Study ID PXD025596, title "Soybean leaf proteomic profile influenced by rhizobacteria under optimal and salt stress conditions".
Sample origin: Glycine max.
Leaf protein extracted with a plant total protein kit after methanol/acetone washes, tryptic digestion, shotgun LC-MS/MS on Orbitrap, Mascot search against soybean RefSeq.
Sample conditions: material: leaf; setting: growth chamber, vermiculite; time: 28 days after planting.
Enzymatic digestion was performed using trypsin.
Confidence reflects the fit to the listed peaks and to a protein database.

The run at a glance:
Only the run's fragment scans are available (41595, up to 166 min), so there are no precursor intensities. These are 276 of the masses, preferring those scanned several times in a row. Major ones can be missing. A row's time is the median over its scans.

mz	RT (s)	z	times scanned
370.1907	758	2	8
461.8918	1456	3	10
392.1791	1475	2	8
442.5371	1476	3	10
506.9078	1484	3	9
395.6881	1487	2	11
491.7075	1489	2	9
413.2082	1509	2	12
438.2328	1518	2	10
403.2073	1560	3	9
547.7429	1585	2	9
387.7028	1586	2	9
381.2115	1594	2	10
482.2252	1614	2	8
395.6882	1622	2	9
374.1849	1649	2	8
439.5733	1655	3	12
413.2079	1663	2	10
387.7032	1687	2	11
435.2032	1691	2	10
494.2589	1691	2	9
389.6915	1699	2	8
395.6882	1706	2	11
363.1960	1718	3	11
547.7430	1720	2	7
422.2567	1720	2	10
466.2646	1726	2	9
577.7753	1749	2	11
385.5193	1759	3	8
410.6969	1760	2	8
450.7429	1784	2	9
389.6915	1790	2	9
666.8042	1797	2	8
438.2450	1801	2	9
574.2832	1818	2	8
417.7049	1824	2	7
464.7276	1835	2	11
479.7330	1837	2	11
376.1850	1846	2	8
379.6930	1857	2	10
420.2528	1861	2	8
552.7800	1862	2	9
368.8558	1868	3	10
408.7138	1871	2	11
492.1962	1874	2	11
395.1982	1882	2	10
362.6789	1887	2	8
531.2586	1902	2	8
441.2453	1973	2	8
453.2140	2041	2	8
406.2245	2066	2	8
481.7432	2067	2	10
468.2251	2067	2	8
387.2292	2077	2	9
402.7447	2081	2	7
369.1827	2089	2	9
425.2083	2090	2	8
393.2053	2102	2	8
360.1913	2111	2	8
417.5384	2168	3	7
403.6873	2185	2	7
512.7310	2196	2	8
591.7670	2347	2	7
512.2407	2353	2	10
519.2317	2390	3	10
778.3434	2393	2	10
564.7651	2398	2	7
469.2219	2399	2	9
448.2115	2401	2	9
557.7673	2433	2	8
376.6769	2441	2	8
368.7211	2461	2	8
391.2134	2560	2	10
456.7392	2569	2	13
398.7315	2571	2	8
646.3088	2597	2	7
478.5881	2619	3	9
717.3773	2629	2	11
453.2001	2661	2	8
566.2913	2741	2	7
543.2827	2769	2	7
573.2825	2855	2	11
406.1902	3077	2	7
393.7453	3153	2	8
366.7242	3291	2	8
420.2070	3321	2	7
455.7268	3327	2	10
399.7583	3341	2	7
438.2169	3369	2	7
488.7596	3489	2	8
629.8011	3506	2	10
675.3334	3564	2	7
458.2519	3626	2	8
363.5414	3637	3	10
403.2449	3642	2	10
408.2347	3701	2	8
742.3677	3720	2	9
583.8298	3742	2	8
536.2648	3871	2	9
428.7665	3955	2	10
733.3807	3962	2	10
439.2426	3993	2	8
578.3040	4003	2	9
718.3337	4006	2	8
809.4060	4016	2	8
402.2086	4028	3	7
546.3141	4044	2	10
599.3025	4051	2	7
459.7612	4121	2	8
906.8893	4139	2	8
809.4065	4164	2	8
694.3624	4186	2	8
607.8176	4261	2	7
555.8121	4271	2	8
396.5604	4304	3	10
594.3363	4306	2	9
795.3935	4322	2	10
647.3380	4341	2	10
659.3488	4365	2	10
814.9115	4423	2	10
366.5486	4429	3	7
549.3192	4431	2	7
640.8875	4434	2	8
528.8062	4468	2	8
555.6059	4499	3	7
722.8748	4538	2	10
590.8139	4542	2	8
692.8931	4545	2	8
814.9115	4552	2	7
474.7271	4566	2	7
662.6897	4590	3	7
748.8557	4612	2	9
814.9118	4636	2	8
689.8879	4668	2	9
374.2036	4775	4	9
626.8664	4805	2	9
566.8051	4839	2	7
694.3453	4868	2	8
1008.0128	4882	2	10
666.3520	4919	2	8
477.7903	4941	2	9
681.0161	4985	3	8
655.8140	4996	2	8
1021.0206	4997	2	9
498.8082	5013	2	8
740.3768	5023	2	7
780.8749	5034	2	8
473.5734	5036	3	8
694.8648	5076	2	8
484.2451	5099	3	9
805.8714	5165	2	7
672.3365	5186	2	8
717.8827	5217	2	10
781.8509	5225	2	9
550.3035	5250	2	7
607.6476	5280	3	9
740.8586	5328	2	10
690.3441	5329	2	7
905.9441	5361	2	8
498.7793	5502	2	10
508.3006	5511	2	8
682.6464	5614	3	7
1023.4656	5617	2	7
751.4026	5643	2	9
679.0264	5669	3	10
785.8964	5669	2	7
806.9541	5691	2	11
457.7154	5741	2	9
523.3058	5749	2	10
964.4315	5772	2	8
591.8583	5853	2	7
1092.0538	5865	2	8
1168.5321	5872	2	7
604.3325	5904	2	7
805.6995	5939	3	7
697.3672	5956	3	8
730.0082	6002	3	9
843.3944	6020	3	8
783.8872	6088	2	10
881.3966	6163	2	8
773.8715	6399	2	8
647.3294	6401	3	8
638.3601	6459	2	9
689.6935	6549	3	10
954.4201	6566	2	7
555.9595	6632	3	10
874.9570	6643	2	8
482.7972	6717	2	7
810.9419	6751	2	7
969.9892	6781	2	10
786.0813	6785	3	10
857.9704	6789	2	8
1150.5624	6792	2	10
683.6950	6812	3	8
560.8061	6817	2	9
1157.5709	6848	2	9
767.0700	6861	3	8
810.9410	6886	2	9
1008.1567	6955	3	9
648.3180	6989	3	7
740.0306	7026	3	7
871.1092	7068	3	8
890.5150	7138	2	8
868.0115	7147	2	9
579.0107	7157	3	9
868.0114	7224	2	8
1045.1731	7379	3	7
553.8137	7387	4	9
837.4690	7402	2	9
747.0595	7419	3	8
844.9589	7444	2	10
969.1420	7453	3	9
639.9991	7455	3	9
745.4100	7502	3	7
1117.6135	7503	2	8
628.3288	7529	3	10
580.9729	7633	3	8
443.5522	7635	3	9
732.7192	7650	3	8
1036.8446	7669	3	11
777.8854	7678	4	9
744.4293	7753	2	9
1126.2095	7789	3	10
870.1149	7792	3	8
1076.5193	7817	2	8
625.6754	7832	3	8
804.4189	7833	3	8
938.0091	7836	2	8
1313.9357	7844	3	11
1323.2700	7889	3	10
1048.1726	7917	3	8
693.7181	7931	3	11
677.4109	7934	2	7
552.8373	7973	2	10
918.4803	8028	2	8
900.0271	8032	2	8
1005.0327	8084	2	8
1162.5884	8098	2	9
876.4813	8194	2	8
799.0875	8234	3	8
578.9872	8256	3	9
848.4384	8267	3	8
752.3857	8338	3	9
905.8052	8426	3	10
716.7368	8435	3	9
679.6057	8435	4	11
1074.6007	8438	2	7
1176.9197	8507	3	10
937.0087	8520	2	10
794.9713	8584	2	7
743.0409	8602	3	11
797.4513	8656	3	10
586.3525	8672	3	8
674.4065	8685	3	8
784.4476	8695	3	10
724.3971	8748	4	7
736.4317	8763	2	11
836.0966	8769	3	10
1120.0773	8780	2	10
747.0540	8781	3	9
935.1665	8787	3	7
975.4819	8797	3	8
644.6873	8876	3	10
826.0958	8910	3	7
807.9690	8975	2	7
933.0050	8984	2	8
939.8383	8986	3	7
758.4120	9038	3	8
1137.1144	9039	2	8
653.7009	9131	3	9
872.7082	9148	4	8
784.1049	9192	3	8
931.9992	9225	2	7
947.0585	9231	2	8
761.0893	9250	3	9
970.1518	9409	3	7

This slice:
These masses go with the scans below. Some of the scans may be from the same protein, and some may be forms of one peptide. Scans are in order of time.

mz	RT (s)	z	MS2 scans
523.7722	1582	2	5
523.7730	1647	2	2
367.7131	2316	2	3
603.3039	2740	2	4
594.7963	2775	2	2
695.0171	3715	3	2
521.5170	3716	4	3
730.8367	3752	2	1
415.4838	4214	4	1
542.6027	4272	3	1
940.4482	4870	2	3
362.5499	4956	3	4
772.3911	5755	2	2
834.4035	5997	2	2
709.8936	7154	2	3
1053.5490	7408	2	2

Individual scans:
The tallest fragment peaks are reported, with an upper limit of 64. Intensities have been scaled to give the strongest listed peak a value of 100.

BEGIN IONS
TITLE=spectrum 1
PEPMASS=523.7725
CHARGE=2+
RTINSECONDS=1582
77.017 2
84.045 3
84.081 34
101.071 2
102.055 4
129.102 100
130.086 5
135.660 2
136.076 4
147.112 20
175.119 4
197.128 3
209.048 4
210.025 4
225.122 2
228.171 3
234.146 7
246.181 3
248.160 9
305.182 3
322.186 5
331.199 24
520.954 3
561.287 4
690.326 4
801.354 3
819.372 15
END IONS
Candidates:
1. VKEETEPSK	very high, 99%
Marked peaks: 84.045: imm(E-H2O); 84.081: imm(K-NH3); 102.055: imm(E); 129.102: y1-H2O+; 130.086: y1-NH3+; 147.112: y1+; 228.171: b2+; 234.146: y2+; 331.199: y3+; 561.287: y5+; 690.326: y6+; 801.354: y7-H2O+; 819.372: y7+

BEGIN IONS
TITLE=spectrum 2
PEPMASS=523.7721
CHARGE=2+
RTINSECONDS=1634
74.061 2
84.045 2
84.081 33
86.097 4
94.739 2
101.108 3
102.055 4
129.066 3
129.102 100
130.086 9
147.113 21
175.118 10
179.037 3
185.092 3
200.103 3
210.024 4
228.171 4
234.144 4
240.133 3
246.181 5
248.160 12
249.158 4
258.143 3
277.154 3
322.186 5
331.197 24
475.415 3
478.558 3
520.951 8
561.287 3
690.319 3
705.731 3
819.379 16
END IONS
The same precursor as scan 1. The peaks in common include that scan's b2+, y1+, y2+, y3+, y5+ and y7+.
Candidates:
1. VKEETEPSK	very high, 99%
Marked peaks: 74.061: imm(T); 84.045: imm(E-H2O); 84.081: imm(K-NH3); 101.108: imm(K); 102.055: imm(E); 129.102: y1-H2O+; 130.086: y1-NH3+; 147.113: y1+; 228.171: b2+; 234.144: y2+; 331.197: y3+; 561.287: y5+; 819.379: y7+

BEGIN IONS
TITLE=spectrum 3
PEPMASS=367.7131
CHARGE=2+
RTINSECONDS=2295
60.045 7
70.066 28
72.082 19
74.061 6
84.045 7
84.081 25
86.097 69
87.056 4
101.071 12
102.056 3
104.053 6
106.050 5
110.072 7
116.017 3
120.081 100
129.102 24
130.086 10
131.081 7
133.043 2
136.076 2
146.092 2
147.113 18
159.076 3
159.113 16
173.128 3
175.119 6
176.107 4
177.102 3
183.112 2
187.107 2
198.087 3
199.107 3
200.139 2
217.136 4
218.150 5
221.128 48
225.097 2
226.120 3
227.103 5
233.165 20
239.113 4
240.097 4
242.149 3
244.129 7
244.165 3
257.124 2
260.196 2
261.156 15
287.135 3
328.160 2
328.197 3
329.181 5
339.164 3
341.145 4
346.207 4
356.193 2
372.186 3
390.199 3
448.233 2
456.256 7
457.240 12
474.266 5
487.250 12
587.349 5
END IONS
Candidates:
1. IFAQGAK	low, 60%
Marked peaks: 84.045: imm(Q-NH3); 84.081: imm(K-NH3); 86.097: imm(L/I); 101.071: imm(Q); 120.081: imm(F); 129.102: y1-H2O+; 130.086: y1-NH3+; 147.113: y1+; 200.139: y2-H2O+; 218.150: y2+; 233.165: a2+; 257.124: internal AQG; 261.156: b2+; 328.160: internal AQGA; 457.240: y5-NH3+; 474.266: y5+

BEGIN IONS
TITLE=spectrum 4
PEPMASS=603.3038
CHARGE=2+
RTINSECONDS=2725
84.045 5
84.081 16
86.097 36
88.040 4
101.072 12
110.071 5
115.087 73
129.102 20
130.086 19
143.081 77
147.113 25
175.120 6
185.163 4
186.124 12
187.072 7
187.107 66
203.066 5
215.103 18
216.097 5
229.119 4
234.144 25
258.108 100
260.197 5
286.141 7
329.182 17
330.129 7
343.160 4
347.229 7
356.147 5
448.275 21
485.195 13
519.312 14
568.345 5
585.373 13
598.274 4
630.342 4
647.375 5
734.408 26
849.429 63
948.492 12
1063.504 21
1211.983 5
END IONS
Candidates:
1. AADVDSQATLSK	very high, 99%
Marked peaks: 84.045: imm(Q-NH3); 84.081: imm(K-NH3); 86.097: imm(L/I); 88.040: imm(D); 101.072: imm(Q); 115.087: a2+; 129.102: y1-H2O+; 130.086: y1-NH3+; 143.081: b2+; 147.113: y1+; 187.072: internal AD; 187.107: internal DV-CO; 203.066: internal DS; 215.103: internal DV; 216.097: internal SQ; 234.144: y2+; 258.108: b3+; 286.141: internal ADV; 330.129: internal DVD; 347.229: y3+; 448.275: y4+; 519.312: y5+; 630.342: y6-NH3+; 647.375: y6+; 734.408: y7+; 849.429: y8+; 948.492: y9+

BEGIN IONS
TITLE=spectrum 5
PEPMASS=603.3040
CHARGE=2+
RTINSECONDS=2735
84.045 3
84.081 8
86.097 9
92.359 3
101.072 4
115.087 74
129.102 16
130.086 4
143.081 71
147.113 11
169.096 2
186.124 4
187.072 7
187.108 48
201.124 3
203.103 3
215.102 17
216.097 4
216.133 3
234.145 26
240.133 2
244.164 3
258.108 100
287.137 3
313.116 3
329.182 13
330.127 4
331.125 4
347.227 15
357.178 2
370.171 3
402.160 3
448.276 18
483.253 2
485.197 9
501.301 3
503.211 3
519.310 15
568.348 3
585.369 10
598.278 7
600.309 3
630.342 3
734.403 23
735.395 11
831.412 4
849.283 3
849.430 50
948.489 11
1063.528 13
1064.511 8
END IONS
The same precursor as scan 4 and at about the same time. Shared peaks include scan 4's b3+, y1+, y2+, y3+, y4+, y5+, y7+ and y8+.
Candidates:
1. AADVDSQATLSK	very high, 99%
Marked peaks: 84.045: imm(Q-NH3); 84.081: imm(K-NH3); 86.097: imm(L/I); 101.072: imm(Q); 115.087: a2+; 129.102: y1-H2O+; 130.086: y1-NH3+; 143.081: b2+; 147.113: y1+; 187.072: internal AD; 187.108: internal DV-CO; 201.124: internal LS; 215.102: internal DV; 216.097: internal SQ; 216.133: y2-H2O+; 234.145: y2+; 258.108: b3+; 287.137: internal SQA; 313.116: internal DSQ-H2O; 329.182: a4+; 330.127: internal DVD; 331.125: internal DSQ; 347.227: y3+; 357.178: b4+; 402.160: internal DSQA; 448.276: y4+; 501.301: y5-H2O+; 519.310: y5+; 630.342: y6-NH3+; 734.403: y7+; 831.412: y8-H2O+; 849.430: y8+; 1063.528: y10+

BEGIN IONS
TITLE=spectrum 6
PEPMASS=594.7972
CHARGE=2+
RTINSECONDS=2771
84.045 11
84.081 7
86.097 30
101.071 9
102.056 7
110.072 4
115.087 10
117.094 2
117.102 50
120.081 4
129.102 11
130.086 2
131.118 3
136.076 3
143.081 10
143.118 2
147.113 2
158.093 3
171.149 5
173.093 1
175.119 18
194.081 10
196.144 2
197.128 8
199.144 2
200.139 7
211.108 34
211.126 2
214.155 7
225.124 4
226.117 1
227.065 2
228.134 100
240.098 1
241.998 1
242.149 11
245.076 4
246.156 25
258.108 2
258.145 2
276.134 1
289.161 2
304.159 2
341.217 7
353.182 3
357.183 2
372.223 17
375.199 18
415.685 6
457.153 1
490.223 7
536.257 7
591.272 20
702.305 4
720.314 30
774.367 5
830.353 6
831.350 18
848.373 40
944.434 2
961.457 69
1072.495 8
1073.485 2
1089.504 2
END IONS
Candidates:
1. VQIQETDEAR	very high, 99%
Marked peaks: 84.045: imm(E-H2O); 86.097: imm(L/I); 101.071: imm(Q); 102.056: imm(E); 158.093: y1-NH3+; 175.119: y1+; 200.139: a2+; 211.108: b2-NH3+; 214.155: internal QI-CO; 227.065: internal DE-H2O; 228.134: b2+; 240.098: internal QE-H2O; 242.149: internal QI; 245.076: internal DE; 246.156: y2+; 258.108: internal QE; 341.217: b3+; 375.199: y3+; 415.685: y7-H2O++; 490.223: y4+; 536.257: y9-H2O++; 591.272: y5+; 702.305: y6-H2O+; 720.314: y6+; 831.350: y7-NH3+; 848.373: y7+; 944.434: y8-NH3+; 961.457: y8+; 1072.495: y9-NH3+

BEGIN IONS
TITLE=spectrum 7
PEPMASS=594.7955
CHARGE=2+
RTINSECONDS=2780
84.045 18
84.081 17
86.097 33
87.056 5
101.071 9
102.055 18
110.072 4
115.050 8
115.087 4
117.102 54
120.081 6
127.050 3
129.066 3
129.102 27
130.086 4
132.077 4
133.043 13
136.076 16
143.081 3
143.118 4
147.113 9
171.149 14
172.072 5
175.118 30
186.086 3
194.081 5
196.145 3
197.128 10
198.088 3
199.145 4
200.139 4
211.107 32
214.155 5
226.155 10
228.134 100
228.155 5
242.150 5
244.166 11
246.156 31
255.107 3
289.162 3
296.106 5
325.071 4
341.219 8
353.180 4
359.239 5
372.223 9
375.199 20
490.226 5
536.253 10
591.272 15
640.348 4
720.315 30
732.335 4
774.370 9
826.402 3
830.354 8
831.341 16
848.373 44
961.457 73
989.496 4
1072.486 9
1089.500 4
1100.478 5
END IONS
The same precursor as scan 6 and at about the same time. Shared peaks include scan 6's y1+, y2+, y3+, y4+, y5+, y6+, y7+ and y8+.
Candidates:
1. VQIQETDEAR	very high, 99%
Marked peaks: 84.045: imm(E-H2O); 86.097: imm(L/I); 101.071: imm(Q); 102.055: imm(E); 175.118: y1+; 200.139: a2+; 211.107: b2-NH3+; 214.155: internal QI-CO; 228.134: b2+; 242.150: internal QI; 246.156: y2+; 341.219: b3+; 375.199: y3+; 490.226: y4+; 536.253: y9-H2O++; 591.272: y5+; 720.315: y6+; 831.341: y7-NH3+; 848.373: y7+; 961.457: y8+; 1072.486: y9-NH3+

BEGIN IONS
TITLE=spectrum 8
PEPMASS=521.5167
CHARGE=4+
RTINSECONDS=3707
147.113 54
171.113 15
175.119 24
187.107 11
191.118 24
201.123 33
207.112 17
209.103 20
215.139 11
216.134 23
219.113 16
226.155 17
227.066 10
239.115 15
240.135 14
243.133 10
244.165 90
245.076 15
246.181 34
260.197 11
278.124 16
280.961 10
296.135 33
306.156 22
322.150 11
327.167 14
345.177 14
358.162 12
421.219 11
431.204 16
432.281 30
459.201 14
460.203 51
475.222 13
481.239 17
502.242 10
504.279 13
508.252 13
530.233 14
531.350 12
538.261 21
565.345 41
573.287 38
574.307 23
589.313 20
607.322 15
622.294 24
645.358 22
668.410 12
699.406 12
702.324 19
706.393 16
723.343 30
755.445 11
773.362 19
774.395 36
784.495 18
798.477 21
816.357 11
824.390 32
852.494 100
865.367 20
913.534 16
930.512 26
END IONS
Candidates:
1. SKEDLEAYSAHPSHVSVVK	very high, 99%
Marked peaks: 147.113: y1+; 216.134: b2+; 246.181: y2+; 278.124: internal SAH-H2O; 296.135: internal SAH; 306.156: internal AHP; 322.150: internal HPS; 327.167: b3-H2O+; 345.177: b3+; 358.162: internal EDL; 421.219: internal PSHV; 432.281: y4+; 459.201: internal YSAH; 460.203: b4+; 508.252: internal PSHVS; 531.350: y5+; 573.287: b5+; 607.322: internal PSHVSV; 668.410: y6+; 702.324: b6+; 755.445: y7+; 773.362: b7+; 852.494: y8+

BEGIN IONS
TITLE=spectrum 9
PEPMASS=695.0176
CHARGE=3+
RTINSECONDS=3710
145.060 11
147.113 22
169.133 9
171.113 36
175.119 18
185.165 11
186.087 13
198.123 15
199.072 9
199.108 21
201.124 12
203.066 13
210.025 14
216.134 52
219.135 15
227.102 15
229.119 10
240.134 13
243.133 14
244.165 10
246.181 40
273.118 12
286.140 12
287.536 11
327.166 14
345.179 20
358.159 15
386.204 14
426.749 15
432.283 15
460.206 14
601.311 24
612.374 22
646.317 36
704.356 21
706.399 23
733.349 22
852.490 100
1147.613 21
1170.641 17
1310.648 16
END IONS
The same neutral mass as scan 8, in a different charge state and at about the same time. The peaks in common include scan 8's b2+, b3+, b4+, y1+, y2+, y4+ and y8+.
Candidates:
1. SKEDLEAYSAHPSHVSVVK	high, 90%
Marked peaks: 147.113: y1+; 198.123: b2-H2O+; 199.108: b2-NH3+; 201.124: internal DL-CO; 216.134: b2+; 229.119: internal DL; 243.133: internal LE; 246.181: y2+; 327.166: b3-H2O+; 345.179: b3+; 358.159: internal EDL; 426.749: y8++; 432.283: y4+; 460.206: b4+; 852.490: y8+; 1147.613: y11+

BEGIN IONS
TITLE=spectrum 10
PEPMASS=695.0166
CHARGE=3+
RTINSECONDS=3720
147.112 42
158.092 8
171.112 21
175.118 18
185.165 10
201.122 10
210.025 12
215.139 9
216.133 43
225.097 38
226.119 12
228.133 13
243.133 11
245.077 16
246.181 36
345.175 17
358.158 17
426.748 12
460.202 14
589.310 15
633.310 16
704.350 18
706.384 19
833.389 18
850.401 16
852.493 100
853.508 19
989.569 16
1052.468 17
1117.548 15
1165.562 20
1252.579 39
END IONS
The same precursor as scan 9 and at about the same time. The peaks in common include scan 9's b2+, b3+, b4+, y1+, y2+, y8+ and y8++.
Candidates:
1. SKEDLEAYSAHPSHVSVVK	high, 90%
Marked peaks: 147.112: y1+; 215.139: internal LE-CO; 216.133: b2+; 225.097: internal SH; 243.133: internal LE; 245.077: internal ED; 246.181: y2+; 345.175: b3+; 358.158: internal EDL; 426.748: y8++; 460.202: b4+; 852.493: y8+

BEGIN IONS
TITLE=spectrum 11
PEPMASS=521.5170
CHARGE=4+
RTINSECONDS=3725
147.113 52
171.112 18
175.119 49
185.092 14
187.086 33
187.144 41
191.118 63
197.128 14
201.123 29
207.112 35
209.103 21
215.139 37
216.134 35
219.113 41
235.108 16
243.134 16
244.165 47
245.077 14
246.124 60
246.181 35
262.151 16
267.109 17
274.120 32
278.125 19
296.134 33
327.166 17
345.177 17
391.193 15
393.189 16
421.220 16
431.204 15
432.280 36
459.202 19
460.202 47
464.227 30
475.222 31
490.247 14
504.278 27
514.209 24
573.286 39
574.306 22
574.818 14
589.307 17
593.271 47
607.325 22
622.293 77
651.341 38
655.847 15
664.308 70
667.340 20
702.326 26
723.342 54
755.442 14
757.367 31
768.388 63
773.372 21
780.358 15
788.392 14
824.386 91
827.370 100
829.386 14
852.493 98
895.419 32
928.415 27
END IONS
The same precursor as scan 8 and at about the same time. Recurring here: scan 8's b5+, b6+, b7+, y1+, y2+, y4+, y7+ and y8+.
Candidates:
1. SKEDLEAYSAHPSHVSVVK	very high, 99%
Marked peaks: 147.113: y1+; 216.134: b2+; 246.181: y2+; 278.125: internal SAH-H2O; 296.134: internal SAH; 327.166: b3-H2O+; 345.177: b3+; 393.189: internal SAHP; 421.220: internal PSHV; 432.280: y4+; 460.202: b4+; 573.286: b5+; 655.847: y12++; 702.326: b6+; 755.442: y7+; 773.372: b7+; 852.493: y8+

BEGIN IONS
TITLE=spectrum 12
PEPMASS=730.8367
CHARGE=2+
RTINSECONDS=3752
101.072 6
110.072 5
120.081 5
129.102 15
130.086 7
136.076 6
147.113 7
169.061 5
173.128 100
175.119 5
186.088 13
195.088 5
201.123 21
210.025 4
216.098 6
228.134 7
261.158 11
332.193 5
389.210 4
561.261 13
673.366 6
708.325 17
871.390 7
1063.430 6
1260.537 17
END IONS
Candidates:
1. SISSSQYFGDQNK	very high, 99%
Marked peaks: 101.072: imm(Q); 120.081: imm(F); 129.102: y1-H2O+; 130.086: y1-NH3+; 136.076: imm(Y); 147.113: y1+; 173.128: a2+; 201.123: b2+; 216.098: internal SQ; 261.158: y2+; 389.210: y3+; 561.261: y5+; 708.325: y6+; 871.390: y7+; 1260.537: y11+

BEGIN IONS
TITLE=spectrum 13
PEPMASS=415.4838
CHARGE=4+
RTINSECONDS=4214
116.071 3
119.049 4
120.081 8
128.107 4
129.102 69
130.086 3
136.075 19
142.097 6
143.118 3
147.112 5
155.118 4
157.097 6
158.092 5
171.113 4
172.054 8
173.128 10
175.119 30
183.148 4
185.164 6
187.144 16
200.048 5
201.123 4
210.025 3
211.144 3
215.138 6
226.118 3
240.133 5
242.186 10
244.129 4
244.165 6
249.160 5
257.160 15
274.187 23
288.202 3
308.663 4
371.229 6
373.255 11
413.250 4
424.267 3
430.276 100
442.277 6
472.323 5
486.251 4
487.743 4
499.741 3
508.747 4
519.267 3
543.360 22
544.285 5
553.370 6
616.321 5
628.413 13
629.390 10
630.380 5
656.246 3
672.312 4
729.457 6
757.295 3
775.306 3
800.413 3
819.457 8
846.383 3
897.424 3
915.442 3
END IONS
Candidates:
1. LKEDADKDTVLGVVR at M+1	very high, 98%
Marked peaks: 129.102: internal GV-CO; 143.118: internal LG-CO; 157.097: internal GV; 158.092: y1-NH3+; 171.113: internal LG; 173.128: internal TV-CO; 175.119: y1+; 201.123: internal TV; 242.186: b2+; 244.129: internal DK; 257.160: y2-NH3+; 274.187: y2+; 371.229: b3+; 373.255: y3+; 413.250: y4-NH3+; 430.276: y4+; 486.251: b4+; 499.741: b9-H2O++; 508.747: b9++; 543.360: y5+; 672.312: b6+; 800.413: b7+; 897.424: b8-H2O+; 915.442: b8+

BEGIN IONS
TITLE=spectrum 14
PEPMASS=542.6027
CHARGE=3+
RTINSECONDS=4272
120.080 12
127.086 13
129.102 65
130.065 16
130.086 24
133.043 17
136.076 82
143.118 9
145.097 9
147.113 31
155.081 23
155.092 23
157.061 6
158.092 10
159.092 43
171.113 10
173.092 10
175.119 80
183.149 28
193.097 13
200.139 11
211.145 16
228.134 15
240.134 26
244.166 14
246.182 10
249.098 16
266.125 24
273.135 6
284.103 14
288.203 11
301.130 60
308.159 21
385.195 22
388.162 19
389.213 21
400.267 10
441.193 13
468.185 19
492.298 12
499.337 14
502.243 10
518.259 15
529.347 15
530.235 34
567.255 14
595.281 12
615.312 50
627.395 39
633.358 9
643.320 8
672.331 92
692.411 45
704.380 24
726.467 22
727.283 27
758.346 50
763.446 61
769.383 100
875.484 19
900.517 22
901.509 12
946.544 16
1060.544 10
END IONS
Candidates:
1. YHSAAIDVPGPEVDR	very high, 99%
Marked peaks: 127.086: internal PG-CO; 136.076: imm(Y); 155.081: internal PG; 158.092: y1-NH3+; 175.119: y1+; 273.135: a2+; 301.130: b2+; 308.159: y5++; 385.195: y7++; 388.162: b3+; 389.213: y3+; 502.243: a5+; 518.259: y4+; 530.235: b5+; 615.312: y5+; 643.320: b6+; 672.331: y6+; 758.346: b7+; 769.383: y7+

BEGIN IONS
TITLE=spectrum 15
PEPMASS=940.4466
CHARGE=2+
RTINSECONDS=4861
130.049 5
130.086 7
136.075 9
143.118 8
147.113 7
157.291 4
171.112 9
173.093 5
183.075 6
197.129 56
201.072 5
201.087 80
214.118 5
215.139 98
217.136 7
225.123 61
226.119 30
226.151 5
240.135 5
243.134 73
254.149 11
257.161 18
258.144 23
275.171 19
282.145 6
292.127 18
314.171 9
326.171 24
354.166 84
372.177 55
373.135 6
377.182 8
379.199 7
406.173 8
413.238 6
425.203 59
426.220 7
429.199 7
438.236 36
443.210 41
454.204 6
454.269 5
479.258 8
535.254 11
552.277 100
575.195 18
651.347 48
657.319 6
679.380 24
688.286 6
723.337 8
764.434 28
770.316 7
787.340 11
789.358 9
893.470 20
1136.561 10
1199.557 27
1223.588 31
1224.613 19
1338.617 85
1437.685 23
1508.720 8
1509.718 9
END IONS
Candidates:
1. ELEAVDSNEELVNYQK	very high, 99%
Marked peaks: 130.086: y1-NH3+; 136.075: imm(Y); 143.118: internal AV-CO; 147.113: y1+; 171.112: internal AV; 173.093: internal EA-CO; 183.075: internal EA-H2O; 201.087: internal EA; 214.118: internal VN; 215.139: a2+; 225.123: b2-H2O+; 243.134: b2+; 257.161: y2-H2O+; 258.144: y2-NH3+; 275.171: y2+; 292.127: internal YQ; 314.171: internal LEA; 354.166: b3-H2O+; 372.177: b3+; 373.135: internal NEE; 377.182: internal VNY; 406.173: internal NYQ; 413.238: internal LEAV; 425.203: b4-H2O+; 438.236: y3+; 443.210: b4+; 535.254: y4-NH3+; 552.277: y4+; 651.347: y5+; 764.434: y6+; 893.470: y7+; 1136.561: y9+; 1223.588: y10+; 1338.617: y11+; 1437.685: y12+; 1508.720: y13+; 1509.718: y13+ isotope

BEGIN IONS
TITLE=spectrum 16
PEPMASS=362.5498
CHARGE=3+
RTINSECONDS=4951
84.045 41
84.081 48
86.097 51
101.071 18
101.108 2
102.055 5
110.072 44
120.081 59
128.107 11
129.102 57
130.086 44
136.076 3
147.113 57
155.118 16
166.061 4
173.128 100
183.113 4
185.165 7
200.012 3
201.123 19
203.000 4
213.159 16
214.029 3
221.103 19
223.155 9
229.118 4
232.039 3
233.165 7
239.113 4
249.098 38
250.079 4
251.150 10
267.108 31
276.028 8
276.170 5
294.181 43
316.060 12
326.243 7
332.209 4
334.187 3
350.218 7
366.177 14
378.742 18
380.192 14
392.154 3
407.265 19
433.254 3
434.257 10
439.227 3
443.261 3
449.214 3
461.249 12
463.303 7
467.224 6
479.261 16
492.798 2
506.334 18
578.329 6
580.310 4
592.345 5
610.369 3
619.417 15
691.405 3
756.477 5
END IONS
Candidates:
1. TVEHIVLFK	very high, 99%
Marked peaks: 84.045: imm(E-H2O); 84.081: imm(K-NH3); 86.097: imm(L/I); 101.108: imm(K); 102.055: imm(E); 110.072: imm(H); 120.081: imm(F); 129.102: y1-H2O+; 130.086: y1-NH3+; 147.113: y1+; 173.128: a2+; 183.113: b2-H2O+; 185.165: internal IV-CO; 201.123: b2+; 213.159: internal IV; 223.155: internal HI-CO; 229.118: internal VE; 239.113: internal EH-CO; 249.098: internal EH-H2O; 251.150: internal HI; 267.108: internal EH; 276.170: y2-H2O+; 294.181: y2+; 326.243: internal IVL; 350.218: internal HIV; 366.177: internal VEH; 378.742: y6++; 380.192: internal EHI; 407.265: y3+; 434.257: y7-H2O++; 439.227: a4+; 443.261: y7++; 449.214: b4-H2O+; 463.303: internal HIVL; 467.224: b4+; 479.261: internal VEHI; 492.798: y8++; 506.334: y4+; 580.310: b5+; 619.417: y5+; 756.477: y6+

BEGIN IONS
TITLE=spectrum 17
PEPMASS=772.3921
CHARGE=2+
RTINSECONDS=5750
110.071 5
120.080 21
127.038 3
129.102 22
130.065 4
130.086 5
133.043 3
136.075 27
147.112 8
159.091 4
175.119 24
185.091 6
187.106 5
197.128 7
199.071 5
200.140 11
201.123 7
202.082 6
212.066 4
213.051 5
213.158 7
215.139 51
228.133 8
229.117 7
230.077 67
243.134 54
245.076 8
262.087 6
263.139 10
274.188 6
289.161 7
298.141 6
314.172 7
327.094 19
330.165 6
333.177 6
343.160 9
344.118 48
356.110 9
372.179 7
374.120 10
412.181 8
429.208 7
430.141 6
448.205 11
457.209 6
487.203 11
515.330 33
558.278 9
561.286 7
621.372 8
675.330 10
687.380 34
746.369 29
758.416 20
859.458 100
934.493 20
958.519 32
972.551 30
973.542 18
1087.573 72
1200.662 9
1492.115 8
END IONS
Candidates:
1. DNNIDLTAGDLINR	very high, 99%
Marked peaks: 175.119: y1+; 197.128: internal LT-H2O; 200.140: internal NI-CO; 201.123: internal ID-CO; 202.082: a2+; 212.066: b2-H2O+; 213.051: b2-NH3+; 215.139: internal LT; 228.133: internal NI; 229.117: internal ID; 230.077: b2+; 289.161: y2+; 327.094: b3-NH3+; 330.165: internal DLT; 343.160: internal NID; 344.118: b3+; 429.208: a4+; 457.209: b4+; 515.330: y4+; 687.380: y6+; 758.416: y7+; 859.458: y8+; 972.551: y9+; 1087.573: y10+; 1200.662: y11+

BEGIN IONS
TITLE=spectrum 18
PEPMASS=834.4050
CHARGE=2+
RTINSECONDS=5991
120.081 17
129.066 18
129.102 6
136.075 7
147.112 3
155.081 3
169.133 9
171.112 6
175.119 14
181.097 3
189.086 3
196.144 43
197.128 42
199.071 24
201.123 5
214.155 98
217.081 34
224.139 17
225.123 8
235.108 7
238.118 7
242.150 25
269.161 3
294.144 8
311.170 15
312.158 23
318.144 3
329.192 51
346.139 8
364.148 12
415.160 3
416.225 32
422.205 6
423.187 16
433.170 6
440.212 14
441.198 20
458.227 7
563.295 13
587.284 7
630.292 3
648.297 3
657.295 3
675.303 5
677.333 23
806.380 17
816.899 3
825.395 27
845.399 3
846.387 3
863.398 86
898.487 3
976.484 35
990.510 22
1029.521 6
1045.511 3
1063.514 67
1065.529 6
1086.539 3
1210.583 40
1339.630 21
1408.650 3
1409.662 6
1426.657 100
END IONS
Candidates:
1. QISEFSLGENFSPGR	very high, 99%
Marked peaks: 120.081: imm(F); 155.081: internal PG; 171.112: internal LG; 175.119: y1+; 189.086: internal SE-CO; 199.071: internal SE-H2O; 201.123: internal IS; 214.155: a2+; 217.081: internal SE; 224.139: b2-H2O+; 225.123: b2-NH3+; 235.108: internal FS; 242.150: b2+; 311.170: b3-H2O+; 312.158: b3-NH3+; 329.192: y3+; 346.139: internal SEF-H2O; 364.148: internal SEF; 416.225: y4+; 440.212: b4-H2O+; 441.198: b4-NH3+; 458.227: b4+; 563.295: y5+; 587.284: b5-H2O+; 675.303: b6-NH3+; 677.333: y6+; 806.380: y7+; 825.395: precursor-H2O++; 845.399: b8-NH3+; 863.398: y8+; 976.484: y9+; 1045.511: y10-H2O+; 1063.514: y10+; 1210.583: y11+; 1408.650: y13-H2O+; 1426.657: y13+

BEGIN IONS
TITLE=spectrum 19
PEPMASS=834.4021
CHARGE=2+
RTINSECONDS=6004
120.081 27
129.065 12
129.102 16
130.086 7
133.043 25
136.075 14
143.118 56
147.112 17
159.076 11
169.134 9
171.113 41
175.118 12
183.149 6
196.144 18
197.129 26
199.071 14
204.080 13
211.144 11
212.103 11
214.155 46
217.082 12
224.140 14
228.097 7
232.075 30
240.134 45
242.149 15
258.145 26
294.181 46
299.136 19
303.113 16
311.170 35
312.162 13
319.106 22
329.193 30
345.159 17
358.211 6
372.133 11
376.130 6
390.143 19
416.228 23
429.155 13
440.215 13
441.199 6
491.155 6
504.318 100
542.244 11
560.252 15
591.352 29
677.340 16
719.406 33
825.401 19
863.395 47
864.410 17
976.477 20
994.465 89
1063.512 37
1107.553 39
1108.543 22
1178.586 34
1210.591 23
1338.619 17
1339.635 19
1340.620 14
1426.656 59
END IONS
Same precursor as scan 18 and at about the same time. The peaks in common include that scan's y3+, y4+, y6+, y8+, y9+, y10+, y11+ and y13+.
Candidates:
1. QISEFSLGENFSPGR	very high, 99%
Marked peaks: 120.081: imm(F); 175.118: y1+; 214.155: a2+; 224.140: b2-H2O+; 242.149: b2+; 311.170: b3-H2O+; 312.162: y3-NH3+; 329.193: y3+; 416.228: y4+; 440.215: b4-H2O+; 441.199: b4-NH3+; 677.340: y6+; 825.401: precursor-H2O++; 863.395: y8+; 976.477: y9+; 1063.512: y10+; 1210.591: y11+; 1339.635: b12+; 1426.656: y13+
Likely also present: GISAC(cam)AIC(cam)DGASPLFK, charge 2, m/z 833.90; its peaks: 147.112: y1+; 171.113: b2+; 258.145: b3+; 294.181: y2+; 504.318: y4+; 560.252: b6+; 591.352: y5+; 719.406: y7+; 994.465: y9+; 1107.553: y10+; 1178.586: y11+; 1338.619: y12+

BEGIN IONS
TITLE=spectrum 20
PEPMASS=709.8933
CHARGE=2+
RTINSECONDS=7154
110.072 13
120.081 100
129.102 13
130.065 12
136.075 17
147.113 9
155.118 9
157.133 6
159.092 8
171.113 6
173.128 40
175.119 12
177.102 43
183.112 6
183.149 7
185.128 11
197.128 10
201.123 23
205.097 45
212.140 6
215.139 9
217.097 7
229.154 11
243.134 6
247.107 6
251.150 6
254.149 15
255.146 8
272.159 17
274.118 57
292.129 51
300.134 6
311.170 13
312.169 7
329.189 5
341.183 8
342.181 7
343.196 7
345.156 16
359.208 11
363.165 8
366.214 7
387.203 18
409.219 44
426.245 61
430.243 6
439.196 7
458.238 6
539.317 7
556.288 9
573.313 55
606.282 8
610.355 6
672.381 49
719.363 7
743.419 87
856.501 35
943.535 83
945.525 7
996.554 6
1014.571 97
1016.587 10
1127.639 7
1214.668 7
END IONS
Candidates:
1. GFSIASLAVFPGPR	very high, 99%
Marked peaks: 120.081: imm(F); 157.133: internal IA-CO; 171.113: internal AV; 173.128: internal SI-CO; 175.119: y1+; 177.102: a2+; 183.112: internal SI-H2O; 185.128: internal IA; 201.123: internal SI; 205.097: b2+; 254.149: internal SIA-H2O; 255.146: y2-NH3+; 272.159: internal SIA; 274.118: b3-H2O+; 292.129: b3+; 312.169: y3-NH3+; 329.189: y3+; 343.196: internal ASLA; 387.203: b4-H2O+; 409.219: y4-NH3+; 426.245: y4+; 458.238: b5-H2O+; 556.288: y5-NH3+; 573.313: y5+; 672.381: y6+; 743.419: y7+; 856.501: y8+; 943.535: y9+; 996.554: y10-H2O+; 1014.571: y10+

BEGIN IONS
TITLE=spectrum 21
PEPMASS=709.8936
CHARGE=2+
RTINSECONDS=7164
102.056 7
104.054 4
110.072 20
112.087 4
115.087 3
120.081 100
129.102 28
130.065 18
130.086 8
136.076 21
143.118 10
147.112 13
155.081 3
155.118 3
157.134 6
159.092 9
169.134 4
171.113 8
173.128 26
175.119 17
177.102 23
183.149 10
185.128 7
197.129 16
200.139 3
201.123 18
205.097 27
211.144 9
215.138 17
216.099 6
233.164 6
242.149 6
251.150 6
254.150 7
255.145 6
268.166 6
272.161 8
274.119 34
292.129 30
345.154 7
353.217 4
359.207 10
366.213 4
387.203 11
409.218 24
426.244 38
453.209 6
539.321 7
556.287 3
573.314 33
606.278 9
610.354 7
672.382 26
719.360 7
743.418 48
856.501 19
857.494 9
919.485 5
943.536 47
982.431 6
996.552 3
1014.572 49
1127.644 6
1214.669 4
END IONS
The same precursor as scan 20 and at about the same time. Shared peaks include scan 20's y1+, y4+, y5+, y6+, y7+, y8+, y9+ and y10+.
Candidates:
1. GFSIASLAVFPGPR	very high, 99%
Marked peaks: 112.087: imm(R-NH3); 120.081: imm(F); 143.118: internal AV-CO; 155.081: internal PG; 157.134: internal IA-CO; 171.113: internal AV; 173.128: internal SI-CO; 175.119: y1+; 177.102: a2+; 185.128: internal IA; 201.123: internal SI; 205.097: b2+; 254.150: internal SIA-H2O; 255.145: y2-NH3+; 272.161: internal SIA; 274.119: b3-H2O+; 292.129: b3+; 387.203: b4-H2O+; 409.218: y4-NH3+; 426.244: y4+; 556.287: y5-NH3+; 573.314: y5+; 672.382: y6+; 743.418: y7+; 856.501: y8+; 943.536: y9+; 996.552: y10-H2O+; 1014.572: y10+; 1127.644: y11+
Likely also present: HLSDPFGNNLLTVISGSAER, charge 3, m/z 709.70; its peaks: 251.150: b2+; 453.209: b4+; 606.278: y6+; 919.485: y9+; 982.431: b9+

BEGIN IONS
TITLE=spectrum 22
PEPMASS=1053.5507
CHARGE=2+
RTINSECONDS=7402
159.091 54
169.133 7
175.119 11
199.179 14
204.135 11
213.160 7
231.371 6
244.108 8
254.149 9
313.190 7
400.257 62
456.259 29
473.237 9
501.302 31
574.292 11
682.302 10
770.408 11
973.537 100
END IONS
Candidates:
1. VIWGFGDGSTIPVFETPVGK	high, 90%
Marked peaks: 159.091: imm(W); 204.135: y2+; 213.160: b2+; 244.108: internal WG; 254.149: internal PVG; 400.257: y4+; 456.259: b4+; 473.237: internal PVFE; 501.302: y5+; 973.537: y9+

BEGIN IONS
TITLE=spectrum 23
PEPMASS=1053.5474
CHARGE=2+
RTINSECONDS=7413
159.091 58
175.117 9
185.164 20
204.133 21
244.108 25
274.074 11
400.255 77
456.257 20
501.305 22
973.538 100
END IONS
Same precursor as scan 22 and at about the same time. Recurring here: scan 22's b4+, y2+, y4+, y5+ and y9+.
Candidates:
1. VIWGFGDGSTIPVFETPVGK	high, 90%
Marked peaks: 159.091: imm(W); 185.164: a2+; 204.133: y2+; 244.108: internal WG; 400.255: y4+; 456.257: b4+; 501.305: y5+; 973.538: y9+

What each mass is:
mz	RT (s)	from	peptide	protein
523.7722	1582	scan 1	VKEETEPSK	Stress-response A/B barrel domain-containing protein (C6T5C9)
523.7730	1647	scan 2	VKEETEPSK	Stress-response A/B barrel domain-containing protein (C6T5C9)
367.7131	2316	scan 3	IFAQGAK (uncertain)	2,3-bisphosphoglycerate-independent phosphoglycerate mutase (A0A0R0F2Z4), if the peptide is right
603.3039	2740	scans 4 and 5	AADVDSQATLSK	Arf-GAP domain-containing protein (I1KX25)
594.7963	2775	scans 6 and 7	VQIQETDEAR	Arf-GAP domain-containing protein (I1KX25)
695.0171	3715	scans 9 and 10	SKEDLEAYSAHPSHVSVVK	Stress-response A/B barrel domain-containing protein (C6T5C9)
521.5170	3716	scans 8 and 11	SKEDLEAYSAHPSHVSVVK	Stress-response A/B barrel domain-containing protein (C6T5C9)
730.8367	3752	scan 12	SISSSQYFGDQNK	Arf-GAP domain-containing protein (I1KX25)
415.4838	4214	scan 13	LKEDADKDTVLGVVR at M+1	Stress-response A/B barrel domain-containing protein (C6T5C9)
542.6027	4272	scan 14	YHSAAIDVPGPEVDR	3-cyanoalanine hydratase (C6T972)
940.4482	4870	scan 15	ELEAVDSNEELVNYQK	Stress-response A/B barrel domain-containing protein (C6T5C9)
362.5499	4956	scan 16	TVEHIVLFK	Stress-response A/B barrel domain-containing protein (C6T5C9)
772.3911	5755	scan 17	DNNIDLTAGDLINR	Arf-GAP domain-containing protein (I1KX25)
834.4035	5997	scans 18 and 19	QISEFSLGENFSPGR	Stress-response A/B barrel domain-containing protein (C6T5C9)
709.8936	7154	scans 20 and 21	GFSIASLAVFPGPR	Stress-response A/B barrel domain-containing protein (C6T5C9)
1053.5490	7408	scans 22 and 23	VIWGFGDGSTIPVFETPVGK	3-cyanoalanine hydratase (C6T972)

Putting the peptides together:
- Scans 1, 2, 8, 9, 10, 11, 13, 15, 16, 18, 19, 20 and 21: 7 peptides of Stress-response A/B barrel domain-containing protein (LOC100527770, C6T5C9). These scans cover residues 37-54, 99-117, 157-171, 179-193 and 196-225 of its 253 residues.
- Scans 4, 5, 6, 7, 12 and 17: 4 peptides of Arf-GAP domain-containing protein (LOC100785169, I1KX25). These scans cover residues 292-301, 309-333 and 351-364 of its 403 residues.
- Scans 14, 22 and 23: 2 peptides of 3-cyanoalanine hydratase (LOC100810230, C6T972). These scans cover residues 100-114 and 166-185 of its 350 residues.